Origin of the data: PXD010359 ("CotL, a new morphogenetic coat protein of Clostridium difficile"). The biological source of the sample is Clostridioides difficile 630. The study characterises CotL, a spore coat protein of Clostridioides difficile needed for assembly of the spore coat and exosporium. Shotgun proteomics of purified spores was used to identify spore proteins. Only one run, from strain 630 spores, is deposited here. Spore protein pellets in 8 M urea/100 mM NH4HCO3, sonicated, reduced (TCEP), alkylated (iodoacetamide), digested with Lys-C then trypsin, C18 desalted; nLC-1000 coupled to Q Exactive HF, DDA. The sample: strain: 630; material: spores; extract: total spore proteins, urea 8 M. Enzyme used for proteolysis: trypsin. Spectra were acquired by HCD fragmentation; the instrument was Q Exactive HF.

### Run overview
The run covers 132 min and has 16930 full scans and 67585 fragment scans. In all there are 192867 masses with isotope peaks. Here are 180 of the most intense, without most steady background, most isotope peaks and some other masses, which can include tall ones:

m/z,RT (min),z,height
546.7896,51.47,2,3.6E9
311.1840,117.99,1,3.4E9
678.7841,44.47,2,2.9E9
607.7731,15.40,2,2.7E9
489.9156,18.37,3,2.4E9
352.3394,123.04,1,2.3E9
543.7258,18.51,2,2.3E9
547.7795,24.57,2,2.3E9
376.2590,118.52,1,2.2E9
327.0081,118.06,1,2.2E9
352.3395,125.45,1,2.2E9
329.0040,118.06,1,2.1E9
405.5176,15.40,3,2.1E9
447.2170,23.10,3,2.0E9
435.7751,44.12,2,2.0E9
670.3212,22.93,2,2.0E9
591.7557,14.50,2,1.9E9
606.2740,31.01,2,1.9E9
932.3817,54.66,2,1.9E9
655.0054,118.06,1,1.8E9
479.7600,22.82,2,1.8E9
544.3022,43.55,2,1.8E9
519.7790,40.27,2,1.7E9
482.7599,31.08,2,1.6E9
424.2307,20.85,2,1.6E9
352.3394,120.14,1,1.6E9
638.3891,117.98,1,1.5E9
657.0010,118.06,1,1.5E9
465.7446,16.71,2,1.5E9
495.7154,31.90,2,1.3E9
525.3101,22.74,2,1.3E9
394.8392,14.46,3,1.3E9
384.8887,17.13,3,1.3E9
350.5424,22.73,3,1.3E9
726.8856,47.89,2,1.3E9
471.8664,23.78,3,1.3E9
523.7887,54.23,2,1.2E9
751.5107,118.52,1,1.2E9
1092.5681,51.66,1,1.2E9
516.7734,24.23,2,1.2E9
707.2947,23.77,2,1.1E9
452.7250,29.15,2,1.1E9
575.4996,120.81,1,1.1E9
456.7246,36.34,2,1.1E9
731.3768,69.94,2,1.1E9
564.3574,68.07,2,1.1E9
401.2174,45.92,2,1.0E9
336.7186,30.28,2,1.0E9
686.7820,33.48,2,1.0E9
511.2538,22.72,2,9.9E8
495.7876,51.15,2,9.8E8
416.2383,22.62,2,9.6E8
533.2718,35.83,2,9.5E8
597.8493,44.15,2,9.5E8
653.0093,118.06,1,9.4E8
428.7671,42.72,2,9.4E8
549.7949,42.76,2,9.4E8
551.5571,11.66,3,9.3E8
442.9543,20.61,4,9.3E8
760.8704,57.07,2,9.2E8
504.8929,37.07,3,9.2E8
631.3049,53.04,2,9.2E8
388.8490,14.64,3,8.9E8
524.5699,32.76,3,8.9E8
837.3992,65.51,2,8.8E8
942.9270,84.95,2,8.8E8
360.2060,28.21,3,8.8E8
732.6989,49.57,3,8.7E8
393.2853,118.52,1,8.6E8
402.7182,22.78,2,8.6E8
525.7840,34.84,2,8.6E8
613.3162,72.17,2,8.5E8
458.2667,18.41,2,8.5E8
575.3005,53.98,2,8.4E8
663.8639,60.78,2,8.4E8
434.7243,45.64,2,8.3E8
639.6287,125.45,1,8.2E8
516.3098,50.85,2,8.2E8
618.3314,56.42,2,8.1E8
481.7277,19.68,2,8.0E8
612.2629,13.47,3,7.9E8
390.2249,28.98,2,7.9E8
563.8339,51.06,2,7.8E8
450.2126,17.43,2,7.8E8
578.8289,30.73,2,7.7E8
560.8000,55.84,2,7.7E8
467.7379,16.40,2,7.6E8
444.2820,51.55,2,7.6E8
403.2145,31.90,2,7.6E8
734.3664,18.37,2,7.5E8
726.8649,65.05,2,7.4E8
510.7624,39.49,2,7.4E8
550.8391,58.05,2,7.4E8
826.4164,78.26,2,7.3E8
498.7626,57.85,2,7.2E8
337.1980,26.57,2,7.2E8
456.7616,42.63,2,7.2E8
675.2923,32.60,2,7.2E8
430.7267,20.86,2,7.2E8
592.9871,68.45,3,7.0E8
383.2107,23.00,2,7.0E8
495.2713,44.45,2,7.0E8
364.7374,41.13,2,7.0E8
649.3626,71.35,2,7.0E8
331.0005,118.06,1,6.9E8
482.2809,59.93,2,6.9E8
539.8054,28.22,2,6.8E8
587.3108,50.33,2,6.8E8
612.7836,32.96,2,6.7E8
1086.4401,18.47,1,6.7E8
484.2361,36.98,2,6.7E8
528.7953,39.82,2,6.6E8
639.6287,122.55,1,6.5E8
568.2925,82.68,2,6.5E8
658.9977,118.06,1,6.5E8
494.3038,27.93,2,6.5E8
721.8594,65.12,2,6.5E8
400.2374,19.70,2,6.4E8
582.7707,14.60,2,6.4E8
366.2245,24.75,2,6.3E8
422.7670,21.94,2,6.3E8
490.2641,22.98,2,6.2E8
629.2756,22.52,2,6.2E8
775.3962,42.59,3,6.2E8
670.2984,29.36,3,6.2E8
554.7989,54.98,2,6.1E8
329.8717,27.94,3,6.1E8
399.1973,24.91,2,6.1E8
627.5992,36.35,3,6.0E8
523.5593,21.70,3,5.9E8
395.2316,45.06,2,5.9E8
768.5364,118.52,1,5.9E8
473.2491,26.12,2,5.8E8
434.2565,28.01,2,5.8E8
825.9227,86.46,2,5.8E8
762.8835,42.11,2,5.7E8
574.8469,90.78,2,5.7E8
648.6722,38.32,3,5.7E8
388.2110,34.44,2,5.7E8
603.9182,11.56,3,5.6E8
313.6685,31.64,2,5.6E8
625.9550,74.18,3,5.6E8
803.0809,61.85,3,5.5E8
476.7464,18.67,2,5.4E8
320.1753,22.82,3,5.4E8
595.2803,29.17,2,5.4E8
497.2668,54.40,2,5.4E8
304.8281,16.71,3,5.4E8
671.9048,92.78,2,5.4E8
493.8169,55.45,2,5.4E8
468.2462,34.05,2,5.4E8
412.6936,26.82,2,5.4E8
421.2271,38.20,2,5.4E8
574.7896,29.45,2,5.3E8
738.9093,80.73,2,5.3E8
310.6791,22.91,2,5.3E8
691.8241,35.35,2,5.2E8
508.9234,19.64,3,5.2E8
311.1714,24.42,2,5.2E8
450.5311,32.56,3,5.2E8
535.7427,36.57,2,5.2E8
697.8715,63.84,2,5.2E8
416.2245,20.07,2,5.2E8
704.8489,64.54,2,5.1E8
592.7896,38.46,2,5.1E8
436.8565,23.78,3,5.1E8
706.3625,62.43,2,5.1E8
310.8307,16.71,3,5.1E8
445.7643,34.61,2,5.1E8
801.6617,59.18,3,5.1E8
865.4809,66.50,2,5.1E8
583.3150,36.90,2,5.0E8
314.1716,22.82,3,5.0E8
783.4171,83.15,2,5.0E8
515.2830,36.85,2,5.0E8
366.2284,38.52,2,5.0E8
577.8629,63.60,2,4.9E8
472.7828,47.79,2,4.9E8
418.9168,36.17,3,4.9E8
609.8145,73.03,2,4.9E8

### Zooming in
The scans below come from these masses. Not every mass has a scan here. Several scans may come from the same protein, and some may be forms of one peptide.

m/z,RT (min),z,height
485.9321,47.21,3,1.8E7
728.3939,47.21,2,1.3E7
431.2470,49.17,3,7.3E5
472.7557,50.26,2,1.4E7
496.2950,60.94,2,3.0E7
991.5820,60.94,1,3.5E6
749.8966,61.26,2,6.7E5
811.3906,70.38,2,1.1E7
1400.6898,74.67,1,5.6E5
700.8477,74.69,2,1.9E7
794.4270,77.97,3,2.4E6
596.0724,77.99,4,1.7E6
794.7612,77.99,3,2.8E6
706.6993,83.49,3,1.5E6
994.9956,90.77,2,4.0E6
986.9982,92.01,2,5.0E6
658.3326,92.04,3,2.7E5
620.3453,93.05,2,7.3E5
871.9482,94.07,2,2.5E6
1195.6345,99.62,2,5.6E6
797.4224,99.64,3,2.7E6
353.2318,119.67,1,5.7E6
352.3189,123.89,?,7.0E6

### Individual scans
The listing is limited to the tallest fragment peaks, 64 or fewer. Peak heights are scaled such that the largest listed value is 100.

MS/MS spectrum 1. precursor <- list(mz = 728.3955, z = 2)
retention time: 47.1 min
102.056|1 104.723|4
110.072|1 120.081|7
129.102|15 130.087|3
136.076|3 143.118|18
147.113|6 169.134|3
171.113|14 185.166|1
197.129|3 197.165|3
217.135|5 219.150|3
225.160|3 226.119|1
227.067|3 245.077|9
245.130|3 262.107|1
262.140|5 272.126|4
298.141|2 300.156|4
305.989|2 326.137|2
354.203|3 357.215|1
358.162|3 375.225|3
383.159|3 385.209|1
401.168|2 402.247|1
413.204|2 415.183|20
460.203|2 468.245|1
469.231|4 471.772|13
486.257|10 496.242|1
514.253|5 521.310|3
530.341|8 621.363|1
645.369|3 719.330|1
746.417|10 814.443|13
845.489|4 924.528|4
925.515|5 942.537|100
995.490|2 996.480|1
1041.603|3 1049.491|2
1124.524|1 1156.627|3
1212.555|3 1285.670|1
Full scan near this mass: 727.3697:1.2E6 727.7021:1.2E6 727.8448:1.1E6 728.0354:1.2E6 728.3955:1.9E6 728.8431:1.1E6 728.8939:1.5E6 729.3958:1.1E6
Candidate: GLEDVPVTDINRK
How sure: 99%
Assignments: 147.113: y(1)+ | 530.341: y(4)+ | 645.369: y(5)+ | 746.417: y(6)+ | 845.489: y(7)+ | 942.537: y(8)+ | 471.772: y(8)++ | 1041.603: y(9)+ | 521.310: y(9)++ | 1156.627: y(10)+ | 1285.670: y(11)+ | 171.113: b(2)+ | 300.156: b(3)+ | 415.183: b(4)+ | 514.253: b(5)+ | 129.102: y(1)-H2O+ | 130.087: y(1)-NH3+ | 924.528: y(8)-H2O+ | 925.515: y(8)-NH3+ | 496.242: b(5)-H2O+ | 143.118: a(2)+ | 486.257: a(5)+ | 169.134: internal VP-CO | 197.129: internal VP | 227.067: internal ED-H2O | 245.077: internal ED | 358.162: internal LED | 413.204: internal PVTD | 102.056: immonium E

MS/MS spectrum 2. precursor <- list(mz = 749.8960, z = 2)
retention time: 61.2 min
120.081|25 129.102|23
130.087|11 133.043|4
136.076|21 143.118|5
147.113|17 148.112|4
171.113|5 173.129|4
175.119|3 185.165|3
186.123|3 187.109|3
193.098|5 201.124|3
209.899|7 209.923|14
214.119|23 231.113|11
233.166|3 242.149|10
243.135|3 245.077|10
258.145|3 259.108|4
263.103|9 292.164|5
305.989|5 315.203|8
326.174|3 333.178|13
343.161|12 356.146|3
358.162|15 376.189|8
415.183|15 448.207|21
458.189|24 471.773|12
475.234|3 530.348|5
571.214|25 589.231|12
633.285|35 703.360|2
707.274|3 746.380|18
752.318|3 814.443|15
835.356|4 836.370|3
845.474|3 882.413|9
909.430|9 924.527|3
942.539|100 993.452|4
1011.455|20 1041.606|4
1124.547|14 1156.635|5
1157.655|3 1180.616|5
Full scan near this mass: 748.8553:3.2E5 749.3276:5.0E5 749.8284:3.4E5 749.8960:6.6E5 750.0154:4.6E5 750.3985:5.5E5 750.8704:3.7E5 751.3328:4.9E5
Relative to scan 1, the neutral mass is about 43.00 Da heavier. Shared peaks include that scan's y(1)+, y(8)+, y(8)++, y(9)+ and y(10)+. Moved by the same mass: that scan's b(2)+ to 214.119, b(3)+ to 343.161, b(4)+ to 458.189.
Candidate: [Carbamyl]-GLEDVPVTDINRK
How sure: 85%
Assignments: 147.113: y(1)+ | 942.539: y(8)+ | 471.773: y(8)++ | 1041.606: y(9)+ | 1156.635: y(10)+ | 214.119: b(2)+ | 343.161: b(3)+ | 458.189: b(4)+ | 129.102: y(1)-H2O+ | 130.087: y(1)-NH3+ | 924.527: y(8)-H2O+ | 186.123: a(2)+ | 358.162: internal LED

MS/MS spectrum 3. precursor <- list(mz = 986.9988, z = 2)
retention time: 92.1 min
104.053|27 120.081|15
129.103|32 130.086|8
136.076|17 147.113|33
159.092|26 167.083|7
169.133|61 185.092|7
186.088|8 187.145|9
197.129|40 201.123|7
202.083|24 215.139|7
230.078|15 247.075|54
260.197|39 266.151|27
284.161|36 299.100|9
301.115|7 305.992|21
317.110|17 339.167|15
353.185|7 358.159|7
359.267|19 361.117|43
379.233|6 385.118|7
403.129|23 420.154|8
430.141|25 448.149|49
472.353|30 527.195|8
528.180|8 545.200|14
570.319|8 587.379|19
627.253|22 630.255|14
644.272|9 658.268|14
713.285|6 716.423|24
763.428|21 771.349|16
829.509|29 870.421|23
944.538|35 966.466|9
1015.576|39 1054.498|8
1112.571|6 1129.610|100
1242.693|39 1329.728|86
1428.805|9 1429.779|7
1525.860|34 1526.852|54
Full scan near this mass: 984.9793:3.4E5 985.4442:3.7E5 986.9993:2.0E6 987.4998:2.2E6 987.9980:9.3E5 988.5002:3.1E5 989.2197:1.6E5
Candidate: MDNSPVSINADIEDLVIK
How sure: 99%
Assignments: 147.113: y(1)+ | 260.197: y(2)+ | 359.267: y(3)+ | 472.353: y(4)+ | 587.379: y(5)+ | 716.423: y(6)+ | 829.509: y(7)+ | 944.538: y(8)+ | 1015.576: y(9)+ | 1129.610: y(10)+ | 1242.693: y(11)+ | 1329.728: y(12)+ | 1428.805: y(13)+ | 1525.860: y(14)+ | 763.428: y(14)++ | 247.075: b(2)+ | 361.117: b(3)+ | 448.149: b(4)+ | 545.200: b(5)+ | 644.272: b(6)+ | 129.103: y(1)-H2O+ | 130.086: y(1)-NH3+ | 1112.571: y(10)-NH3+ | 430.141: b(4)-H2O+ | 527.195: b(5)-H2O+ | 528.180: b(5)-NH3+ | 627.253: b(6)-NH3+ | 713.285: b(7)-H2O+ | 420.154: a(4)+ | 167.083: internal SP-H2O | 169.133: internal PV-CO | 185.092: internal SP | 186.088: internal NA | 197.129: internal PV | 201.123: internal SI | 202.083: internal NS | 230.078: internal DN | 266.151: internal SPV-H2O | 284.161: internal SPV | 299.100: internal DNS-H2O | 301.115: internal NAD | 317.110: internal DNS | 104.053: immonium M | 1526.852: y(14)+ iso1

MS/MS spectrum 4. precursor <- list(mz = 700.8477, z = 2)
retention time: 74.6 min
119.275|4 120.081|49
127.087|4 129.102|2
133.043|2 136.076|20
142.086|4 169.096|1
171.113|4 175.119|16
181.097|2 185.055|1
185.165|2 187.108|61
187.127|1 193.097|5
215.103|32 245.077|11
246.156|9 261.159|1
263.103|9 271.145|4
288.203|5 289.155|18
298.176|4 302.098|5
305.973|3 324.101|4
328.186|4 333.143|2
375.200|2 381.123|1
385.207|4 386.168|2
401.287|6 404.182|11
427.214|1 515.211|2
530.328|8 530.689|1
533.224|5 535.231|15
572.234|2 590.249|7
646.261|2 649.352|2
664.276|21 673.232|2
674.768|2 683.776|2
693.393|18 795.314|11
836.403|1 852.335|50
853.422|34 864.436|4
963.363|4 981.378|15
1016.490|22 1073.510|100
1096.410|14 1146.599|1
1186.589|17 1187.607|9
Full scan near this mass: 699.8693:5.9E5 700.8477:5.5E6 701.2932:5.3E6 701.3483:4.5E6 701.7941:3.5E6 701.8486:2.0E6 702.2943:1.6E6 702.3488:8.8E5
Candidate: DVIGYC[Carbamidomethyl]YEIIR
How sure: 99%
Assignments: 175.119: y(1)+ | 288.203: y(2)+ | 401.287: y(3)+ | 530.328: y(4)+ | 693.393: y(5)+ | 853.422: y(6)+ | 427.214: y(6)++ | 1016.490: y(7)+ | 1073.510: y(8)+ | 1186.589: y(9)+ | 215.103: b(2)+ | 328.186: b(3)+ | 385.207: b(4)+ | 836.403: y(6)-NH3+ | 187.108: a(2)+ | 171.113: internal IG | 324.101: internal YC[Carbamidomethyl] | 381.123: internal GYC[Carbamidomethyl] | 133.043: immonium C(cam) | 136.076: immonium Y

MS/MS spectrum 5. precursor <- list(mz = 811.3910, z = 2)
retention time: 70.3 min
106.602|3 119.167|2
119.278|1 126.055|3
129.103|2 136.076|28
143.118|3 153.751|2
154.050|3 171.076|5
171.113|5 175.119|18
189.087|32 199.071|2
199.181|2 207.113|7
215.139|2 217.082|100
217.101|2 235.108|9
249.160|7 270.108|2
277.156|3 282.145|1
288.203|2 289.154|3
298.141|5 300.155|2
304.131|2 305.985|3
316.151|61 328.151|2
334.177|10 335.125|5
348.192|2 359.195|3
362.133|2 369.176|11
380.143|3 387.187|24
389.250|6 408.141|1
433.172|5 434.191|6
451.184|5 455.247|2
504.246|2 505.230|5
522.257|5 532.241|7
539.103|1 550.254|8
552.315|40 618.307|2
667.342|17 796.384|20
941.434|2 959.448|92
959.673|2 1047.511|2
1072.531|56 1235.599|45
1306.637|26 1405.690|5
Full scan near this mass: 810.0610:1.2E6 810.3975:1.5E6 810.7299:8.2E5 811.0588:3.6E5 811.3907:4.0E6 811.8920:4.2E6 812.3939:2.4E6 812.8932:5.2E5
Candidate: SEVAYIYEDYTIR
How sure: 99%
Assignments: 175.119: y(1)+ | 288.203: y(2)+ | 389.250: y(3)+ | 552.315: y(4)+ | 667.342: y(5)+ | 796.384: y(6)+ | 959.448: y(7)+ | 1072.531: y(8)+ | 1235.599: y(9)+ | 618.307: y(9)++ | 1306.637: y(10)+ | 1405.690: y(11)+ | 217.082: b(2)+ | 316.151: b(3)+ | 387.187: b(4)+ | 550.254: b(5)+ | 941.434: y(7)-H2O+ | 199.071: b(2)-H2O+ | 298.141: b(3)-H2O+ | 369.176: b(4)-H2O+ | 532.241: b(5)-H2O+ | 189.087: a(2)+ | 359.195: a(4)+ | 522.257: a(5)+ | 143.118: internal VA-CO | 171.113: internal VA | 207.113: internal AY-CO | 215.139: internal TI | 235.108: internal AY | 249.160: internal YI-CO | 277.156: internal YI | 282.145: internal EVA-H2O | 300.155: internal EVA | 334.177: internal VAY | 348.192: internal AYI | 362.133: internal DYT-H2O | 380.143: internal DYT | 408.141: internal YED | 136.076: immonium Y

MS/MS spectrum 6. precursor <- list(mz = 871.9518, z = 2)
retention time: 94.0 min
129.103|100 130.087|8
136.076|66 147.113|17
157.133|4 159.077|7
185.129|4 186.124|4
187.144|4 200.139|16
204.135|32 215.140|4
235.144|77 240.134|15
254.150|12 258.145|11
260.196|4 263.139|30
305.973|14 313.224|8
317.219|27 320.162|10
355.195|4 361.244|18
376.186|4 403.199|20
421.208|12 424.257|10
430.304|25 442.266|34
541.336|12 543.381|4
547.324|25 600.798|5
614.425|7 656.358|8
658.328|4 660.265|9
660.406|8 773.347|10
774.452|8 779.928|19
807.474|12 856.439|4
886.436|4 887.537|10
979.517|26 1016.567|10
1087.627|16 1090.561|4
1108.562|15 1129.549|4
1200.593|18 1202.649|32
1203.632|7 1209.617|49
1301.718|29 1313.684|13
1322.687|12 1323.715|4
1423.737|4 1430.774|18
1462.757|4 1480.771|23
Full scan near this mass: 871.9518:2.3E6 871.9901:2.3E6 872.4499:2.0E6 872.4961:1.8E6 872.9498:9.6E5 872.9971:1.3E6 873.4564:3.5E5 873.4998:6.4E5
Candidate: YVGTITEGDFLWTLK
How sure: 99%
Assignments: 147.113: y(1)+ | 260.196: y(2)+ | 361.244: y(3)+ | 547.324: y(4)+ | 660.406: y(5)+ | 807.474: y(6)+ | 979.517: y(8)+ | 1108.562: y(9)+ | 1209.617: y(10)+ | 1322.687: y(11)+ | 1423.737: y(12)+ | 1480.771: y(13)+ | 263.139: b(2)+ | 320.162: b(3)+ | 421.208: b(4)+ | 129.103: y(1)-H2O+ | 130.087: y(1)-NH3+ | 1090.561: y(9)-H2O+ | 1462.757: y(13)-H2O+ | 403.199: b(4)-H2O+ | 235.144: a(2)+ | 159.077: internal GT | 187.144: internal TI-CO | 215.140: internal TI | 240.134: internal VGT-H2O | 258.145: internal VGT | 376.186: internal DFL | 136.076: immonium Y

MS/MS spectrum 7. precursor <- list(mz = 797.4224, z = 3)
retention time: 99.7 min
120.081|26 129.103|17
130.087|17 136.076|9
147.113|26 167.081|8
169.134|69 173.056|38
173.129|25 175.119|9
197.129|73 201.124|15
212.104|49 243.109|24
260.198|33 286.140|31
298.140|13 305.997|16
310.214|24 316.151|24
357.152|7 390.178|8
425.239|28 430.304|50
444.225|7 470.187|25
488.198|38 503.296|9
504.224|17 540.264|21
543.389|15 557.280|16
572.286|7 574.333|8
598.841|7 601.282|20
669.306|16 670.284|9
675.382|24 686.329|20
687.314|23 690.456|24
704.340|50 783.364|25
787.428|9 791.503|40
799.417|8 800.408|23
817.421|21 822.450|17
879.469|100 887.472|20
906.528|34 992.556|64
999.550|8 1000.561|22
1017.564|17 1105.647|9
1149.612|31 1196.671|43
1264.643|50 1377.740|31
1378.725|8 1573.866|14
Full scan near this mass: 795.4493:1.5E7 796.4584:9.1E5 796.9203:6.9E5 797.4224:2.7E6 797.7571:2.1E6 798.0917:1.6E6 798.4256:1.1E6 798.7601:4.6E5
Candidate: SLNQNFIPVIDDQDTFIGIIK
How sure: 99%
Assignments: 147.113: y(1)+ | 260.198: y(2)+ | 430.304: y(4)+ | 543.389: y(5)+ | 690.456: y(6)+ | 791.503: y(7)+ | 906.528: y(8)+ | 1149.612: y(10)+ | 1264.643: y(11)+ | 1377.740: y(12)+ | 1573.866: y(14)+ | 787.428: y(14)++ | 201.124: b(2)+ | 704.340: b(6)+ | 817.421: b(7)+ | 129.103: y(1)-H2O+ | 130.087: y(1)-NH3+ | 1017.564: y(9)-NH3+ | 298.140: b(3)-NH3+ | 686.329: b(6)-H2O+ | 687.314: b(6)-NH3+ | 799.417: b(7)-H2O+ | 173.129: a(2)+ | 310.214: internal IPV | 357.152: internal NQN | 390.178: internal QNF | 425.239: internal PVID | 504.224: internal NQNF | 540.264: internal PVIDD | 120.081: immonium F

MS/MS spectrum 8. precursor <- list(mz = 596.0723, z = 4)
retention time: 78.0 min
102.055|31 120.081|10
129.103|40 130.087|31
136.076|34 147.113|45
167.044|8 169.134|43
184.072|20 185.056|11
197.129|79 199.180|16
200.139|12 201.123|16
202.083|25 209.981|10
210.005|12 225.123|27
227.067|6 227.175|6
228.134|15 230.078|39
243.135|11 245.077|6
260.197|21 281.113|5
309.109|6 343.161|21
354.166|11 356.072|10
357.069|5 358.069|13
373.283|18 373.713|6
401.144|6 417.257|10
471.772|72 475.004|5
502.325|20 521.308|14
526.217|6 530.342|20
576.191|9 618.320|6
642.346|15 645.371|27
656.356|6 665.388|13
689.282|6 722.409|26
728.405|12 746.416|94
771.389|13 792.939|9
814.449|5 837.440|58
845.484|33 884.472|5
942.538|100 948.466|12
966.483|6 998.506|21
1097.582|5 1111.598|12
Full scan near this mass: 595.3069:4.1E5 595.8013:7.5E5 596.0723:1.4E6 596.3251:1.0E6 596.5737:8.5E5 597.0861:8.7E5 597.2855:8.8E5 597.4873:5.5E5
Compared with scan 1, this peptide measures about 925.48 Da heavier. Shared peaks include scan 1's y(1)+, y(4)+, y(5)+, y(6)+, y(7)+, y(8)+, y(8)++ and y(9)++.
Candidate: NDLNLDLKGLEDVPVTDINRK
How sure: 99%
Assignments: 147.113: y(1)+ | 417.257: y(3)+ | 530.342: y(4)+ | 645.371: y(5)+ | 746.416: y(6)+ | 373.713: y(6)++ | 845.484: y(7)+ | 942.538: y(8)+ | 471.772: y(8)++ | 521.308: y(9)++ | 230.078: b(2)+ | 343.161: b(3)+ | 129.103: y(1)-H2O+ | 130.087: y(1)-NH3+ | 966.483: b(9)-NH3+ | 202.083: a(2)+ | 169.134: internal VP-CO | 197.129: internal VP | 200.139: internal LN-CO | 201.123: internal VT | 225.123: internal LE-H2O | 227.067: internal ED-H2O | 228.134: internal LN | 243.135: internal LE | 245.077: internal ED | 102.055: immonium E

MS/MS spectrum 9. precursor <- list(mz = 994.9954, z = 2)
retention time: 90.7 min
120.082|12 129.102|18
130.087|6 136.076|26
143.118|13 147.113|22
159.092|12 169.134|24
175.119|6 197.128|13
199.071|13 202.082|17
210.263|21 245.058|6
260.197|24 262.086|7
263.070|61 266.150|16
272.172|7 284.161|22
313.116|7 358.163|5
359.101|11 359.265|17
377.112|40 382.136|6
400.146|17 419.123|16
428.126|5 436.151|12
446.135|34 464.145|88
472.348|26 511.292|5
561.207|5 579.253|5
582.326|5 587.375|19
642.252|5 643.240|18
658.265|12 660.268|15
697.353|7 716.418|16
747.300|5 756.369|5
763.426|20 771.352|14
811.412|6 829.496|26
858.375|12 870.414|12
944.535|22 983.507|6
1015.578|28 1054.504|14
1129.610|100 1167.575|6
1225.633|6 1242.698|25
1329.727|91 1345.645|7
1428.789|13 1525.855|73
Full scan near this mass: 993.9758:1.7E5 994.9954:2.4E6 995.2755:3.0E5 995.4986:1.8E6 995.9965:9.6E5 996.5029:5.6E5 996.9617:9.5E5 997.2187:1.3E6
Against scan 3, this peptide measures about 15.99 Da heavier. Recurring here: scan 3's y(8)+, y(9)+, y(10)+, y(11)+, y(12)+, y(13)+, y(14)+ and y(14)++. Moved by the same mass: that scan's b(2)+ to 263.070, b(3)+ to 377.112, b(4)+ to 464.145, b(5)+ to 561.207, b(6)+ to 660.268.
Candidate: M[Oxidation]DNSPVSINADIEDLVIK
How sure: 99%
Assignments: 147.113: y(1)+ | 260.197: y(2)+ | 359.265: y(3)+ | 472.348: y(4)+ | 587.375: y(5)+ | 716.418: y(6)+ | 829.496: y(7)+ | 944.535: y(8)+ | 1015.578: y(9)+ | 1129.610: y(10)+ | 1242.698: y(11)+ | 1329.727: y(12)+ | 1428.789: y(13)+ | 1525.855: y(14)+ | 763.426: y(14)++ | 263.070: b(2)+ | 377.112: b(3)+ | 464.145: b(4)+ | 561.207: b(5)+ | 660.268: b(6)+ | 747.300: b(7)+ | 129.102: y(1)-H2O+ | 130.087: y(1)-NH3+ | 199.071: b(2)-CH4SO+ | 245.058: b(2)-H2O+ | 313.116: b(3)-CH4SO+ | 359.101: b(3)-H2O+ | 400.146: b(4)-CH4SO+ | 446.135: b(4)-H2O+ | 642.252: b(6)-H2O+ | 643.240: b(6)-NH3+ | 436.151: a(4)+ | 169.134: internal PV-CO | 197.128: internal PV | 202.082: internal NS | 266.150: internal SPV-H2O | 284.161: internal SPV | 358.163: internal DIE | 511.292: internal PVSIN | 582.326: internal PVSINA

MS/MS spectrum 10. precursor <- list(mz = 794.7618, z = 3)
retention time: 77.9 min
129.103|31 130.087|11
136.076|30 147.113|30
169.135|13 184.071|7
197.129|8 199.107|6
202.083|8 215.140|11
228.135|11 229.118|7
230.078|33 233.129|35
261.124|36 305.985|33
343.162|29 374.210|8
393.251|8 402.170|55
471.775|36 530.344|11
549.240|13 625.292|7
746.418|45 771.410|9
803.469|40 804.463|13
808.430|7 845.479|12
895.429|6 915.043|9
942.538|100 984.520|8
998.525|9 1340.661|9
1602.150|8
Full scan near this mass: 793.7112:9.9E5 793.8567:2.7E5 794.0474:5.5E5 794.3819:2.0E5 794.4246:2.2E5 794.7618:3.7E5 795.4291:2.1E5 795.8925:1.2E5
Candidate: NDLNLDLKGLEDVPVTDINRK picked at isotope +1
How sure: 90%
Assignments: 147.113: y(1)+ | 530.344: y(4)+ | 746.418: y(6)+ | 845.479: y(7)+ | 942.538: y(8)+ | 471.775: y(8)++ | 230.078: b(2)+ | 343.162: b(3)+ | 1340.661: b(12)+ | 129.103: y(1)-H2O+ | 130.087: y(1)-NH3+ | 202.083: a(2)+ | 169.135: internal VP-CO | 197.129: internal VP | 228.135: internal LN | 229.118: internal DL

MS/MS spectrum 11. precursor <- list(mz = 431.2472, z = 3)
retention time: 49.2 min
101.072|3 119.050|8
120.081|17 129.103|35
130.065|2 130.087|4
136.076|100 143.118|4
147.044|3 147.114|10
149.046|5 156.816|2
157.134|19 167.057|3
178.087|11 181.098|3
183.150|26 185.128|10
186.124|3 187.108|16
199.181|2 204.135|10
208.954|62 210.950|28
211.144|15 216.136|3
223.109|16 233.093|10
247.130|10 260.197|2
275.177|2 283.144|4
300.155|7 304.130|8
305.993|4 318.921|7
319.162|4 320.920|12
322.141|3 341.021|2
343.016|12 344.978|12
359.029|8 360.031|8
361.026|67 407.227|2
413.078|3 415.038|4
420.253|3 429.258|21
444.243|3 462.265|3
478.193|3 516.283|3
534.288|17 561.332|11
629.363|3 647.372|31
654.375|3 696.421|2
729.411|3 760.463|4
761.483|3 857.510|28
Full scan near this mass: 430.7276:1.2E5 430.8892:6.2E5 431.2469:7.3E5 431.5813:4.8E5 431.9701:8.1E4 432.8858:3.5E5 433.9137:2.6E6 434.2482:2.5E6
Candidate: YSAIPIISKDGK
How sure: 99%
Assignments: 147.114: y(1)+ | 204.135: y(2)+ | 319.162: y(3)+ | 534.288: y(5)+ | 647.372: y(6)+ | 760.463: y(7)+ | 857.510: y(8)+ | 429.258: y(8)++ | 322.141: b(3)+ | 129.103: y(1)-H2O+ | 130.087: y(1)-NH3+ | 186.124: y(2)-H2O+ | 187.108: y(2)-NH3+ | 516.283: y(5)-H2O+ | 629.363: y(6)-H2O+ | 420.253: y(8)-H2O++ | 233.093: b(2)-H2O+ | 304.130: b(3)-H2O+ | 223.109: a(2)+ | 444.243: internal ISKD | 136.076: immonium Y

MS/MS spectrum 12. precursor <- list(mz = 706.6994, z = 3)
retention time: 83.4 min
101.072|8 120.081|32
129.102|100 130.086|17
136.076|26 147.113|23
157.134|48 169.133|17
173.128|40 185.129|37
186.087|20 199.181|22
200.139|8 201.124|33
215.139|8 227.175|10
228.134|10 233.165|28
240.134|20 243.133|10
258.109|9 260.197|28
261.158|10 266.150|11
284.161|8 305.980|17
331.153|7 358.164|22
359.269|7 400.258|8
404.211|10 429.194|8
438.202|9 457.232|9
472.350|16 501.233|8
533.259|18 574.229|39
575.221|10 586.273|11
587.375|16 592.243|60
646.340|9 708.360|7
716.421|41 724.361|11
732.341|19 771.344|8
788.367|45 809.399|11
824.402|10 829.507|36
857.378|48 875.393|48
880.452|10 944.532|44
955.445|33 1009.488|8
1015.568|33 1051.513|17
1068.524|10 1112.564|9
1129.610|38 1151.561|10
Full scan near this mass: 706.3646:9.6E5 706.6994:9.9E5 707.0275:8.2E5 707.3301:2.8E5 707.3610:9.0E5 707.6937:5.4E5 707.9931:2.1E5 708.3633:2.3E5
Candidate: KM[Oxidation]DNSPVSINADIEDLVIK picked at isotope +1
How sure: 99%
Assignments: 147.113: y(1)+ | 260.197: y(2)+ | 359.269: y(3)+ | 472.350: y(4)+ | 587.375: y(5)+ | 716.421: y(6)+ | 829.507: y(7)+ | 944.532: y(8)+ | 1015.568: y(9)+ | 1129.610: y(10)+ | 592.243: b(5)+ | 788.367: b(7)+ | 875.393: b(8)+ | 438.202: b(8)++ | 129.102: y(1)-H2O+ | 130.086: y(1)-NH3+ | 574.229: b(5)-H2O+ | 575.221: b(5)-NH3+ | 724.361: b(7)-CH4SO+ | 771.344: b(7)-NH3+ | 857.378: b(8)-H2O+ | 429.194: b(8)-H2O++ | 173.128: internal SI-CO | 186.087: internal NA | 200.139: internal IN-CO | 201.124: internal SI | 215.139: internal IE-CO | 228.134: internal IN | 243.133: internal IE | 266.150: internal SPV-H2O | 284.161: internal SPV | 358.164: internal DIE | 457.232: internal EDLV

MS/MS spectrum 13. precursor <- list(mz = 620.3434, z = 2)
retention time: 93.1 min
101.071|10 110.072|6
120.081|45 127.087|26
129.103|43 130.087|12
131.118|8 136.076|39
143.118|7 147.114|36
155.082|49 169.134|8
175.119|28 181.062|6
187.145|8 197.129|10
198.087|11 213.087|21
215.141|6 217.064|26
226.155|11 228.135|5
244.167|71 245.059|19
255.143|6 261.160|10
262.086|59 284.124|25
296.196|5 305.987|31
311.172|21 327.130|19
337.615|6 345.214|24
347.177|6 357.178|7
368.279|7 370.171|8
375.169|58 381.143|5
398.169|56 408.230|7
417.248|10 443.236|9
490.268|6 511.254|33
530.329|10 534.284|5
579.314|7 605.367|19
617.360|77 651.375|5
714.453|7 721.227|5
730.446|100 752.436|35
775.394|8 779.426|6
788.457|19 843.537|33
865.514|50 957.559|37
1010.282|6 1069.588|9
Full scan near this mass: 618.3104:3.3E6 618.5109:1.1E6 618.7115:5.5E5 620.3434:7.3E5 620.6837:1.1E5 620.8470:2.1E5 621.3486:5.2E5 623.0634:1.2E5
Candidate: M[Oxidation]NILFFLTPK
How sure: 99%
Assignments: 147.114: y(1)+ | 244.167: y(2)+ | 345.214: y(3)+ | 605.367: y(5)+ | 752.436: y(6)+ | 865.514: y(7)+ | 262.086: b(2)+ | 375.169: b(3)+ | 129.103: y(1)-H2O+ | 130.087: y(1)-NH3+ | 226.155: y(2)-H2O+ | 198.087: b(2)-CH4SO+ | 245.059: b(2)-NH3+ | 311.172: b(3)-CH4SO+ | 347.177: a(3)+ | 408.230: internal LFF | 120.081: immonium F

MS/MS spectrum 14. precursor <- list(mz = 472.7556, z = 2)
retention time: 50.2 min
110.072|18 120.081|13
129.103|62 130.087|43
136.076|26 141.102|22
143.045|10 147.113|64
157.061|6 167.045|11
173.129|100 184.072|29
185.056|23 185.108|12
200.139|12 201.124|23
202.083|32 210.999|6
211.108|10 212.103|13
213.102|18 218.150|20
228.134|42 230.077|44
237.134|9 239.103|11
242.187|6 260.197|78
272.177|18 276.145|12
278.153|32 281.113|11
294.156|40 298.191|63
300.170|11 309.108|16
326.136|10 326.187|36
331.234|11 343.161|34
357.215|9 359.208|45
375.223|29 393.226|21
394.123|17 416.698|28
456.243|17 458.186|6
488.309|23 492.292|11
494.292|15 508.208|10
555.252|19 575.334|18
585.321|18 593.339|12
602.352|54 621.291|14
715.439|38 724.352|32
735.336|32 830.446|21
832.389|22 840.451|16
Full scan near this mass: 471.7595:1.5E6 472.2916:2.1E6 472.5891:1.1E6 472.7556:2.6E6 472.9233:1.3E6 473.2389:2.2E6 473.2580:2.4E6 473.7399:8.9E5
Against scan 8, this peptide measures about 1436.76 Da lighter. Shared peaks include that scan's b(2)+, b(3)+ and y(1)+.
Candidate: NDLNLDLK
How sure: 70%
Runners-up: NDLNIDLK, probability 30%
Assignments, assuming the first: 147.113: y(1)+ | 260.197: y(2)+ | 375.223: y(3)+ | 488.309: y(4)+ | 602.352: y(5)+ | 715.439: y(6)+ | 230.077: b(2)+ | 343.161: b(3)+ | 129.103: y(1)-H2O+ | 130.087: y(1)-NH3+ | 242.187: y(2)-H2O+ | 357.215: y(3)-H2O+ | 585.321: y(5)-NH3+ | 326.136: b(3)-NH3+ | 202.083: a(2)+ | 456.243: internal DLNL

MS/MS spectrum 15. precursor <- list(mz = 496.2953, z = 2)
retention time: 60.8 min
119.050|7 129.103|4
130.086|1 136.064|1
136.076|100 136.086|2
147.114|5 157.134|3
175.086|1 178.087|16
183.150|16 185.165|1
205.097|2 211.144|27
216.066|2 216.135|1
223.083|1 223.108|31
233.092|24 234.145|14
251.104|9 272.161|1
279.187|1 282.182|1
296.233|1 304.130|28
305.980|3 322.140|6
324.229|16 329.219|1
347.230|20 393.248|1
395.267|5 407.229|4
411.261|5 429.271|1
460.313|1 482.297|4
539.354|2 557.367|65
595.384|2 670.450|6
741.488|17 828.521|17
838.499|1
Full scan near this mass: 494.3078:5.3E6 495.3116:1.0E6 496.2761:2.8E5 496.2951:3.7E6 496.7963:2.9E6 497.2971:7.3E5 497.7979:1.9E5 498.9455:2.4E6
Compared with scan 11, this peptide measures about 300.14 Da lighter. The peaks in common include that scan's b(3)+ and y(1)+. Shifted by that mass, divided by the ion's charge: that scan's y(5)+ to 234.145 (y(2)+ here), y(6)+ to 347.230 (y(3)+ here), y(7)+ to 460.313 (y(4)+ here), y(8)+ to 557.367 (y(5)+ here), y(8)++ to 279.187 (y(5)++ here).
Candidate: YSAIPIISK
How sure: 99%
Assignments: 147.114: y(1)+ | 234.145: y(2)+ | 347.230: y(3)+ | 460.313: y(4)+ | 557.367: y(5)+ | 279.187: y(5)++ | 670.450: y(6)+ | 741.488: y(7)+ | 828.521: y(8)+ | 251.104: b(2)+ | 322.140: b(3)+ | 129.103: y(1)-H2O+ | 130.086: y(1)-NH3+ | 216.135: y(2)-H2O+ | 329.219: y(3)-H2O+ | 539.354: y(5)-H2O+ | 233.092: b(2)-H2O+ | 304.130: b(3)-H2O+ | 223.108: a(2)+ | 183.150: internal IP-CO | 211.144: internal IP | 272.161: internal SAI | 282.182: internal AIP | 324.229: internal IPI | 395.267: internal AIPI | 411.261: internal PIIS | 136.076: immonium Y

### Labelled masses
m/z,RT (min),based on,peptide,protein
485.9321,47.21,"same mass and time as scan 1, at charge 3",GLEDVPVTDINRK,CBS domain-containing protein (Q18BL8)
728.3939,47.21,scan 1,GLEDVPVTDINRK,CBS domain-containing protein (Q18BL8)
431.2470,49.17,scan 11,YSAIPIISKDGK,CBS domain-containing protein (Q18BL8)
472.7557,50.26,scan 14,NDLNLDLK (I or L uncertain),CBS domain-containing protein (Q18BL8)
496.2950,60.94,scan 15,YSAIPIISK,CBS domain-containing protein (Q18BL8)
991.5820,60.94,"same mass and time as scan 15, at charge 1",YSAIPIISK,CBS domain-containing protein (Q18BL8)
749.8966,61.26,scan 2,[Carbamyl]-GLEDVPVTDINRK,CBS domain-containing protein (Q18BL8)
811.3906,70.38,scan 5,SEVAYIYEDYTIR,CBS domain-containing protein (Q18BL8)
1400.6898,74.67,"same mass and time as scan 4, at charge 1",DVIGYC[Carbamidomethyl]YEIIR,CBS domain-containing protein (Q18BL8)
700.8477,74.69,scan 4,DVIGYC[Carbamidomethyl]YEIIR,CBS domain-containing protein (Q18BL8)
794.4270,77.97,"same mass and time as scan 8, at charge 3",NDLNLDLKGLEDVPVTDINRK,CBS domain-containing protein (Q18BL8)
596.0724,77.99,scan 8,NDLNLDLKGLEDVPVTDINRK,CBS domain-containing protein (Q18BL8)
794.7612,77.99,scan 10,NDLNLDLKGLEDVPVTDINRK picked at isotope +1,CBS domain-containing protein (Q18BL8)
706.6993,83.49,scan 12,KM[Oxidation]DNSPVSINADIEDLVIK picked at isotope +1,CBS domain-containing protein (Q18BL8)
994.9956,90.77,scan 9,M[Oxidation]DNSPVSINADIEDLVIK,CBS domain-containing protein (Q18BL8)
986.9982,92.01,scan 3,MDNSPVSINADIEDLVIK,CBS domain-containing protein (Q18BL8)
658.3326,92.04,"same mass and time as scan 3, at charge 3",MDNSPVSINADIEDLVIK,CBS domain-containing protein (Q18BL8)
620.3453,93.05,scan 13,M[Oxidation]NILFFLTPK,CBS domain-containing protein (Q18BL8)
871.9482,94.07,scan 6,YVGTITEGDFLWTLK,CBS domain-containing protein (Q18BL8)
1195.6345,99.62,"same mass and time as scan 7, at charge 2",SLNQNFIPVIDDQDTFIGIIK,CBS domain-containing protein (Q18BL8)
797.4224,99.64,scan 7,SLNQNFIPVIDDQDTFIGIIK,CBS domain-containing protein (Q18BL8)
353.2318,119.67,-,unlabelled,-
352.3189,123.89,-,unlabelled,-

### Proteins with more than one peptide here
- Scans 1, 2, 3, 4, 5, 6, 7, 8, 9, 10, 11, 12, 13, 14 and 15: 12 peptides of CBS domain-containing protein (CD630_13560, Q18BL8). These scans cover residues 1-23, 34-120 and 123-133 of its 142 residues.